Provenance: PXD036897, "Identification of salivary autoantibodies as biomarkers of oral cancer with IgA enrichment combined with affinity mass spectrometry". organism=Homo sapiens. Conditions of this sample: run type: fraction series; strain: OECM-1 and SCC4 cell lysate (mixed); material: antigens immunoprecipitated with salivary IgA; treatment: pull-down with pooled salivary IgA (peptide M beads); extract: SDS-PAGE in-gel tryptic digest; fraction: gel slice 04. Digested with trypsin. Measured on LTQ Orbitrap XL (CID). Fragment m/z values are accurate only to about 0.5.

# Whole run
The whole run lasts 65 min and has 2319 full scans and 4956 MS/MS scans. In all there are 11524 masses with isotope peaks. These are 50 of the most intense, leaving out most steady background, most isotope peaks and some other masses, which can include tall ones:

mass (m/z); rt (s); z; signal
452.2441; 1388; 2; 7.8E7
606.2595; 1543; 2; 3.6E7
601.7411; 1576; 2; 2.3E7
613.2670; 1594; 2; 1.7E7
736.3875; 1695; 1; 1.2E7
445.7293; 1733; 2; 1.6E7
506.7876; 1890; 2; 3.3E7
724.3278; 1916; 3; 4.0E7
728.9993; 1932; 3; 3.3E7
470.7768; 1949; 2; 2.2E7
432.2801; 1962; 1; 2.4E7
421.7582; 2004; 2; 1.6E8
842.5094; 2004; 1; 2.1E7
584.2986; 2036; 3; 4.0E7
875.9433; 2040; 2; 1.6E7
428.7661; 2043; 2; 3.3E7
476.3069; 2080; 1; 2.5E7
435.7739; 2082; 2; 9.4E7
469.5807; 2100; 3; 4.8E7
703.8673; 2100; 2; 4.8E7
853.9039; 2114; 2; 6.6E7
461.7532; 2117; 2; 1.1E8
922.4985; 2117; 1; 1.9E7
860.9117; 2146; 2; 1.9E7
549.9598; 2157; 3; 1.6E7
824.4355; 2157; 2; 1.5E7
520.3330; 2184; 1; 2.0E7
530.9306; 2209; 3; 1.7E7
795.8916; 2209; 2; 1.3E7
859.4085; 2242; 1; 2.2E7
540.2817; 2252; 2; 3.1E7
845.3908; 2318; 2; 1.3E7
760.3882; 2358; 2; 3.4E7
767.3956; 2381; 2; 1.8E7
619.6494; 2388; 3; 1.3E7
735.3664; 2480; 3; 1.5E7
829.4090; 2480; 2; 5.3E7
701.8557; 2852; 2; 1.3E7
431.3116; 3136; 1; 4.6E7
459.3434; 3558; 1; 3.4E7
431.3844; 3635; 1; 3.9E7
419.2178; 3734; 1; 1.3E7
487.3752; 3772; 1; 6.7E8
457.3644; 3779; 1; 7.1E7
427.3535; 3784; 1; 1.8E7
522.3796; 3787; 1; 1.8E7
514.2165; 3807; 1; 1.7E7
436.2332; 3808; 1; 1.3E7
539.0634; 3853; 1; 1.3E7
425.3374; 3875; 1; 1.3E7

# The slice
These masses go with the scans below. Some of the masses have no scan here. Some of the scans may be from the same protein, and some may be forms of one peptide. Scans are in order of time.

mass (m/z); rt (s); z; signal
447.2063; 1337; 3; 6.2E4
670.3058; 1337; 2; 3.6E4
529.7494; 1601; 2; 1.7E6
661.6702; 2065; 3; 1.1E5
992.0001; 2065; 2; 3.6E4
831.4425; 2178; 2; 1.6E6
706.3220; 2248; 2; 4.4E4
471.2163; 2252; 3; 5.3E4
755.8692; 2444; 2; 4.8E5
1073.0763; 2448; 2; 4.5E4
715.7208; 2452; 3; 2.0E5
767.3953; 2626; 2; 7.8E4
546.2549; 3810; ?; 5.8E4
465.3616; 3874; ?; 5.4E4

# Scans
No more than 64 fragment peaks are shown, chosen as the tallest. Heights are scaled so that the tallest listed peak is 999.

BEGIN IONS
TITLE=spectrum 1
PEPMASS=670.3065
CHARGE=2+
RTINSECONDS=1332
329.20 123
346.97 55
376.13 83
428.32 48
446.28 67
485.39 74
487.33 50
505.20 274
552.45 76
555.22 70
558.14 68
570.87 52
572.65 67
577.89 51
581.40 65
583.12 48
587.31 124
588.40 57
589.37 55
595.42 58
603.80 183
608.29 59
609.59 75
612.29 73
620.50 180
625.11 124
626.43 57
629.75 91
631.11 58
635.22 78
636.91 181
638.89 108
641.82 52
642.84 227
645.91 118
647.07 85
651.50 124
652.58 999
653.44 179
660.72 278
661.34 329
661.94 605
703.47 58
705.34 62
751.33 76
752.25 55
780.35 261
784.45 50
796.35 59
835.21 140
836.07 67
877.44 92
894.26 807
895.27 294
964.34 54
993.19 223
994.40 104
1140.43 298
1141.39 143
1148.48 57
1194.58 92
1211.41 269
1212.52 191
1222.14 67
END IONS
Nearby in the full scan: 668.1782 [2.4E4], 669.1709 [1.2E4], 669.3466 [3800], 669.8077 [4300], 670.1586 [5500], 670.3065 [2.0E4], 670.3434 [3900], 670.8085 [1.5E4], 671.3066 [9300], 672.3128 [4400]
Interpreted peaks:
mz,ion
376.13,y3+
505.20,y4+
780.35,y6+
894.26,y7+
993.19,y8+
1140.43,y9+
570.87,y9++
1211.41,y10+
346.97,b3+
446.28,b4+
835.21,b7+
964.34,b8+
329.20,b3-H2O+
428.32,b4-H2O+
1148.48,b10-NH3+
661.34,parent-H2O++
836.07,b7+ M+1
895.27,y7+ M+1
1141.39,y9+ M+1
1212.52,y10+ M+1
Putative peptide: KAFVNC[+57.0215]DENSR 99%

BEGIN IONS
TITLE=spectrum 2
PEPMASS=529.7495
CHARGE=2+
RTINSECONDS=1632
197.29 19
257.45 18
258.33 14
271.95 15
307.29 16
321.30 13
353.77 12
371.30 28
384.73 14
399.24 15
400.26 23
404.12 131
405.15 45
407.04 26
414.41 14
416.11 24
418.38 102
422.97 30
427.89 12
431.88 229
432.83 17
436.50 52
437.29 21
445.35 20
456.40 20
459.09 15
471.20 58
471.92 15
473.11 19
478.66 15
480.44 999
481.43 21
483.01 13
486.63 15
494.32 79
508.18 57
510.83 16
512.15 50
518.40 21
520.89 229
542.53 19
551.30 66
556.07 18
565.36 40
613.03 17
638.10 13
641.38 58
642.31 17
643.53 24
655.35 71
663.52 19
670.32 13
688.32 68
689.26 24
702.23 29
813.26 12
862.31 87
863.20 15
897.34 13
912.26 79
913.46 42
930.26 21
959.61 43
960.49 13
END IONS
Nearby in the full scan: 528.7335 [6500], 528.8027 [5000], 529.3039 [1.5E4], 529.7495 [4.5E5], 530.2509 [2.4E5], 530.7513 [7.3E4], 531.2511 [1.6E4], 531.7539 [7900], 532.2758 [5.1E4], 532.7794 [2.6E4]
Interpreted peaks:
mz,ion
404.12,y3+
551.30,y4+
688.32,y5+
862.31,y6+
431.88,y6++
959.61,y7+
480.44,y7++
371.30,b3+
508.18,b4+
655.35,b5+
912.26,b7+
520.89,parent-H2O++
405.15,y3+ M+1
689.26,y5+ M+1
863.20,y6+ M+1
960.49,y7+ M+1
Putative peptide: VPC[+71.0371]HFPC[+57.0215]K 90%

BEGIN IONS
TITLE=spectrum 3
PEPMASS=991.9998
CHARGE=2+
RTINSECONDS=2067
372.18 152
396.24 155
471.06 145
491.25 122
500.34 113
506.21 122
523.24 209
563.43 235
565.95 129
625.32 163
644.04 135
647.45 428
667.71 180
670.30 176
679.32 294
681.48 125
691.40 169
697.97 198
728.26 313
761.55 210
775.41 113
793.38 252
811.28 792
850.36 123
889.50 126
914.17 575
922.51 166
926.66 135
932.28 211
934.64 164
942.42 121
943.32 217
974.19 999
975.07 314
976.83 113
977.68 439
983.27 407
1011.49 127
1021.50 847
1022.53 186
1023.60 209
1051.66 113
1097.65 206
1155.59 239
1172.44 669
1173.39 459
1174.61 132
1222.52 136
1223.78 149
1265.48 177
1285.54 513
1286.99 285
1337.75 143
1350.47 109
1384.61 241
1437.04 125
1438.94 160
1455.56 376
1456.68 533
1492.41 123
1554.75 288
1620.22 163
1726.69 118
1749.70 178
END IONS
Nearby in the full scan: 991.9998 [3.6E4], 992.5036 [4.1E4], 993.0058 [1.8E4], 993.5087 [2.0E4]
Interpreted peaks:
mz,ion
491.25,y4+
647.45,y5+
1021.50,y8+
1172.44,y9+
1285.54,y10+
1384.61,y11+
1455.56,y12+
728.26,y12++
1554.75,y13+
850.36,y15++
914.17,y17++
1222.52,b13+
1749.70,b17+
793.38,b10-H2O+
670.30,a9+
811.28,b10+ or b16++
983.27,parent-H2O++
1022.53,y8+ M+1
1173.39,y9+ M+1
Putative peptide: GVAGGSVAVLC[+47.9847]PYNRKESK 90%

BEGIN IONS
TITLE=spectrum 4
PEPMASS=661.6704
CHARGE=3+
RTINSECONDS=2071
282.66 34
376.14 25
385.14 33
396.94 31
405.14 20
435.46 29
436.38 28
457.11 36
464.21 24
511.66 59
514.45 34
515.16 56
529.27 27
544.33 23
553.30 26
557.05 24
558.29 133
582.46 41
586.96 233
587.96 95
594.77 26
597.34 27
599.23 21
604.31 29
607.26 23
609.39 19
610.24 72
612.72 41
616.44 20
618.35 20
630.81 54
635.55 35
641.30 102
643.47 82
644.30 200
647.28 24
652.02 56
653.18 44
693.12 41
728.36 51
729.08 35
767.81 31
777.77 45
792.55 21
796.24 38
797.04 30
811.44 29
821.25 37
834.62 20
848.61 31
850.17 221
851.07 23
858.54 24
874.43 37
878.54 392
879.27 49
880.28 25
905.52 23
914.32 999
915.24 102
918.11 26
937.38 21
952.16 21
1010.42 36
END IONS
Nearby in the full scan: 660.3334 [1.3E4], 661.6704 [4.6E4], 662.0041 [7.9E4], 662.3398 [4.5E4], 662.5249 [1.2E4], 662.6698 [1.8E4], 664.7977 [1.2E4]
Same neutral mass as scan 3, in a different charge state and at about the same time. Shared peaks include that scan's y5+, y15++ and y17++.
Interpreted peaks:
mz,ion
647.28,y5+
586.96,y9++
643.47,y10++
850.17,y15++
878.54,y16++
914.32,y17++
599.23,b8+
811.44,b10+
Putative peptide: GVAGGSVAVLC[+47.9847]PYNRKESK 90%

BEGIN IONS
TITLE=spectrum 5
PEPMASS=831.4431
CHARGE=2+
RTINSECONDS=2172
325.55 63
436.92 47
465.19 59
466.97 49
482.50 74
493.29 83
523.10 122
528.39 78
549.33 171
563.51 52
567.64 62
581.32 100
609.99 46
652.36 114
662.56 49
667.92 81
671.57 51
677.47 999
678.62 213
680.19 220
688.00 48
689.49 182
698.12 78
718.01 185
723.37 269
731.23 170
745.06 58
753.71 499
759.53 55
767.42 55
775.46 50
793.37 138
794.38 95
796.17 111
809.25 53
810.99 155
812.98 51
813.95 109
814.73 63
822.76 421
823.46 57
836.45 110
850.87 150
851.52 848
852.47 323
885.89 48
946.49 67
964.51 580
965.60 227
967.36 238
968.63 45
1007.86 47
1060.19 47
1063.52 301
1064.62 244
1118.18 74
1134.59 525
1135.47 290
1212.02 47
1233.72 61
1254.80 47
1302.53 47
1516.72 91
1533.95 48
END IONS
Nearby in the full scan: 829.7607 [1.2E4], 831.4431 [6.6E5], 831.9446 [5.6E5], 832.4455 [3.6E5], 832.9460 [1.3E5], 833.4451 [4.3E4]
Compared with scan 3, this peptide measures about 321.11 Da lighter. Shifted by that mass: that scan's y9+ to 851.52 (y6+ here), y10+ to 964.51 (y7+ here), y11+ to 1063.52 (y8+ here), y12+ to 1134.59 (y9+ here), y13+ to 1233.72 (y10+ here).
Interpreted peaks:
mz,ion
677.47,y5+
851.52,y6+
964.51,y7+
1063.52,y8+
1134.59,y9+
1233.72,y10+
689.49,y12++
718.01,y13++
753.71,y14++
528.39,b7+
946.49,y7-H2O+
581.32,b8-H2O+
793.37,b10-H2O+
967.36,b11-H2O+
822.76,parent-H2O++
678.62,y5+ M+1
852.47,y6+ M+1
965.60,y7+ M+1
1135.47,y9+ M+1
Putative peptide: GVAGGSVAVLC[+71.0371]PYNRK 75%

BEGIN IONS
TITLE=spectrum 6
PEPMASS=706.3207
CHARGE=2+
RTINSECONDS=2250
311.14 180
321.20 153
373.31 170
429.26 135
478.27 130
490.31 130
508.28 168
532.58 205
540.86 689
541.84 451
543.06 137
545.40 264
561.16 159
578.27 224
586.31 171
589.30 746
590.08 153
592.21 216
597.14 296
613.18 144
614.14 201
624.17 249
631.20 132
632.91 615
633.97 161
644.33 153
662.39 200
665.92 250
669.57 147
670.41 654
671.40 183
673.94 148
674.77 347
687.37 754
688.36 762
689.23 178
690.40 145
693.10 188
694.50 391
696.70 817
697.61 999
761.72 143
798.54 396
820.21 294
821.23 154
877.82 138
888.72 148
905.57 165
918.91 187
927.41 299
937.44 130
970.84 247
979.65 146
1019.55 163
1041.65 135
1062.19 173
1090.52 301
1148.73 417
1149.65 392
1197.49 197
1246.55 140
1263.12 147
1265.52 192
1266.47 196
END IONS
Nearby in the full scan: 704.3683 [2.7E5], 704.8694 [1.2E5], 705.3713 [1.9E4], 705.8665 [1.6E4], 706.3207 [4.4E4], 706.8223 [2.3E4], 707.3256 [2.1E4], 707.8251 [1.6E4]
Interpreted peaks:
mz,ion
321.20,y2+
670.41,y4+
798.54,y5+
927.41,y6+
1090.52,y7+
589.30,y8++
632.91,y9++
614.14,b5+
905.57,b7+
1265.52,b9+
490.31,y3-NH3+
697.61,parent-H2O++
671.40,y4+ M+1
Putative peptide: FSSYEKYWC[+71.0371]K 90%

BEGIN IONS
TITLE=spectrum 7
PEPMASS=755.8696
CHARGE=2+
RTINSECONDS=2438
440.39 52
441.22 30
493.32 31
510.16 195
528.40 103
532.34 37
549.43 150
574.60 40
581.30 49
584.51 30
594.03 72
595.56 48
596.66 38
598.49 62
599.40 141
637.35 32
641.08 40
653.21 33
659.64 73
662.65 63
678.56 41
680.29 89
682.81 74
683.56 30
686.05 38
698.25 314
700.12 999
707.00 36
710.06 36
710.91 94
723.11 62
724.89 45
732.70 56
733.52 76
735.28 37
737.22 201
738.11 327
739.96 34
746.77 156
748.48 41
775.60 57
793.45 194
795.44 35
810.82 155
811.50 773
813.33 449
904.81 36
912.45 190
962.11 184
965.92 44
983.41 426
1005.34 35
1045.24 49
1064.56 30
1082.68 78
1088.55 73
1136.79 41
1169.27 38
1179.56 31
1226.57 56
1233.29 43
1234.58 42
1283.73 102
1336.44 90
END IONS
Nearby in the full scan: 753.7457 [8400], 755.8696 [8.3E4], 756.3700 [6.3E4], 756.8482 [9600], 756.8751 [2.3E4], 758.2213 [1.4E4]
Compared with scan 3, this peptide measures about 472.26 Da lighter. Moved by the same mass: that scan's y8+ to 549.43 (y4+ here), y9+ to 700.12 (y5+ here), y10+ to 813.33 (y6+ here), y11+ to 912.45 (y7+ here), y12+ to 983.41 (y8+ here).
Interpreted peaks:
mz,ion
549.43,y4+
700.12,y5+
813.33,y6+
912.45,y7+
983.41,y8+
1082.68,y9+
1226.57,y11+
1283.73,y12+
528.40,b7+
599.40,b8+
698.25,b9+
811.50,b10+
532.34,y4-NH3+
795.44,y6-H2O+
1064.56,y9-H2O+
510.16,b7-H2O+
581.30,b8-H2O+
680.29,b9-H2O+
793.45,b10-H2O+
746.77,parent-H2O++
Putative peptide: GVAGGSVAVLC[+47.9847]PYNR 90%

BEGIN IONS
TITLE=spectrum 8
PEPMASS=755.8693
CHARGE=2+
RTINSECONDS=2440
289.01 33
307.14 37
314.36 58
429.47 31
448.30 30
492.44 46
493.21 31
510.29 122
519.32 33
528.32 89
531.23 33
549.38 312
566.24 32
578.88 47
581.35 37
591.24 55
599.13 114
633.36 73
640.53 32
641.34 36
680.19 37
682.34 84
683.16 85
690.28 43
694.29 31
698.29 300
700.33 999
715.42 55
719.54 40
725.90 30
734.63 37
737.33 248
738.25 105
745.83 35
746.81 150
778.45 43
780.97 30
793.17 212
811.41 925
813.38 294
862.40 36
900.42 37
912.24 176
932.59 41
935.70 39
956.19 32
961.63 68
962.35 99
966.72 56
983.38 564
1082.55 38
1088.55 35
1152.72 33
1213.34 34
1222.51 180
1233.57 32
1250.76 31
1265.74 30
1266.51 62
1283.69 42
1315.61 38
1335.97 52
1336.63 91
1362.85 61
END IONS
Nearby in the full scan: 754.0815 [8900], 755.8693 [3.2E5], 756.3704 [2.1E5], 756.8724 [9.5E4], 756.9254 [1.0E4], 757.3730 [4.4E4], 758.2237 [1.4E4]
Same precursor as scan 7 and at about the same time. Shared peaks include scan 7's b10+, y4+, y5+, y6+, y7+, y8+, y9+ and y12+.
Interpreted peaks:
mz,ion
289.01,y2+
549.38,y4+
700.33,y5+
813.38,y6+
912.24,y7+
983.38,y8+
1082.55,y9+
1283.69,y12+
528.32,b7+
599.13,b8+
698.29,b9+
811.41,b10+
962.35,b11+
1222.51,b13+
1336.63,b14+
531.23,y4-H2O+
682.34,y5-H2O+
683.16,y5-NH3+
1266.51,y12-NH3+
510.29,b7-H2O+
581.35,b8-H2O+
680.19,b9-H2O+
746.81,parent-H2O++
Putative peptide: GVAGGSVAVLC[+47.9847]PYNR 90%

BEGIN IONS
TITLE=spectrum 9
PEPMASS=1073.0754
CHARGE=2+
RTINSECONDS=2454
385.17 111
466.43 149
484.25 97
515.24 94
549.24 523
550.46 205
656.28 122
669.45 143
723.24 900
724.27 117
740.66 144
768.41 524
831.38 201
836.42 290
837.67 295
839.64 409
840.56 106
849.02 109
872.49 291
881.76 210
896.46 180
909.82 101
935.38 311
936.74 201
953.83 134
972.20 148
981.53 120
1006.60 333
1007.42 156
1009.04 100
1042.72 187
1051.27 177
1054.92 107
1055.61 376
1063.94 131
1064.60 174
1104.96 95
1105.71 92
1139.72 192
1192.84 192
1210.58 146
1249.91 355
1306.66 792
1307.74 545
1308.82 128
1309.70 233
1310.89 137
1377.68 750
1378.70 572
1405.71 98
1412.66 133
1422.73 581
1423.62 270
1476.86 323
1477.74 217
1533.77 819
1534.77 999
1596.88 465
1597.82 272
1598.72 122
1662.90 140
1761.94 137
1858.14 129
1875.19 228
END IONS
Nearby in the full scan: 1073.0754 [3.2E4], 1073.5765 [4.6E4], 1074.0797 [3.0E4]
Interpreted peaks:
mz,ion
549.24,y4+
723.24,y5+
836.42,y6+
935.38,y7+
1006.60,y8+
1105.71,y9+
1306.66,y12+
1377.68,y13+
1476.86,y14+
1533.77,y15+
831.38,y16++
981.53,y19++
385.17,b4+
484.25,b5+
669.45,b7+
768.41,b8+
839.64,b9+
896.46,b10+
1139.72,b13+
1210.58,b14+
1309.70,b15+
1422.73,b16+
1596.88,b17+
972.20,y19-H2O++
1405.71,b16-NH3+
1063.94,parent-H2O++
724.27,y5+ M+1
840.56,b9+ M+1
1007.42,y8+ M+1
1307.74,y12+ M+1
1310.89,b15+ M+1
1378.70,y13+ M+1
1423.62,b16+ M+1
1477.74,y14+ M+1
1597.82,b17+ M+1
Putative peptide: SPTVVKGVAGGSVAVLC[+71.0371]PYNR 90%

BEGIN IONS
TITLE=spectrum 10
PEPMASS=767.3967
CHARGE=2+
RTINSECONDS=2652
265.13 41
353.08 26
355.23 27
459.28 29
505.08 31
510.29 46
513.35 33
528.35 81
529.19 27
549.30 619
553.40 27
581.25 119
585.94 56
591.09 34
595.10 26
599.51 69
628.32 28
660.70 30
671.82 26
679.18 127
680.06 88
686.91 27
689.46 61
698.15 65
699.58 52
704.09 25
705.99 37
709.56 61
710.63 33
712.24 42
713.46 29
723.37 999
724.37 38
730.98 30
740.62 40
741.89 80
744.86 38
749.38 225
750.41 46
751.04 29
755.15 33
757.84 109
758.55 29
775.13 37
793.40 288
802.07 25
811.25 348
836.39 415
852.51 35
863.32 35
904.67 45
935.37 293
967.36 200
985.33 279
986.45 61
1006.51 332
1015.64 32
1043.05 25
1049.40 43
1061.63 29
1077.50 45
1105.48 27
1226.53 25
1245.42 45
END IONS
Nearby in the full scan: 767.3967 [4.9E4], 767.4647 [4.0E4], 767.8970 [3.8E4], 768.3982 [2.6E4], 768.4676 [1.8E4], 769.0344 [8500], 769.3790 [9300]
Relative to scan 9, the neutral mass is about 611.36 Da lighter. The peaks in common include scan 9's y4+, y5+, y6+, y7+, y8+ and y9+. Moved by the same mass: scan 9's b13+ to 528.35 (b7+ here), b16+ to 811.25 (b10+ here), b17+ to 985.33 (b11+ here).
Interpreted peaks:
mz,ion
549.30,y4+
723.37,y5+
836.39,y6+
935.37,y7+
1006.51,y8+
1105.48,y9+
528.35,b7+
811.25,b10+
985.33,b11+
510.29,b7-H2O+
581.25,b8-H2O+
793.40,b10-H2O+
967.36,b11-H2O+
529.19,b7+ M+1
724.37,y5+ M+1
986.45,b11+ M+1
Putative peptide: GVAGGSVAVLC[+71.0371]PYNR 90%

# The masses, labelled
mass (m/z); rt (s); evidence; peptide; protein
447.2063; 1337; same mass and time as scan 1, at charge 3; KAFVNC[+57.0215]DENSR; PIGR
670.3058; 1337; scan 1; KAFVNC[+57.0215]DENSR; PIGR
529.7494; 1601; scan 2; VPC[+71.0371]HFPC[+57.0215]K; PIGR
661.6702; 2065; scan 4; GVAGGSVAVLC[+47.9847]PYNRKESK; PIGR
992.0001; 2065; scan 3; GVAGGSVAVLC[+47.9847]PYNRKESK; PIGR
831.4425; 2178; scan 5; GVAGGSVAVLC[+71.0371]PYNRK (uncertain); PIGR, if the peptide is right
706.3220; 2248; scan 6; FSSYEKYWC[+71.0371]K; PIGR
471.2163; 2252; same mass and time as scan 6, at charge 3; FSSYEKYWC[+71.0371]K; PIGR
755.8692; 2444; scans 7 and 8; GVAGGSVAVLC[+47.9847]PYNR; PIGR
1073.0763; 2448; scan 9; SPTVVKGVAGGSVAVLC[+71.0371]PYNR; PIGR
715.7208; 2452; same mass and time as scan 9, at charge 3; SPTVVKGVAGGSVAVLC[+71.0371]PYNR; PIGR
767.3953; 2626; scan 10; GVAGGSVAVLC[+71.0371]PYNR; PIGR
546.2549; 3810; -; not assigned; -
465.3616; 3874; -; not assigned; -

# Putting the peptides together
- Scans 1, 2, 3, 4, 6, 7, 8, 9 and 10: 6 peptides of Polymeric immunoglobulin receptor (PIGR, P01833). These scans cover residues 355-379, 480-497 and 515-525 of its 764 residues. Scan 5 may belong here too.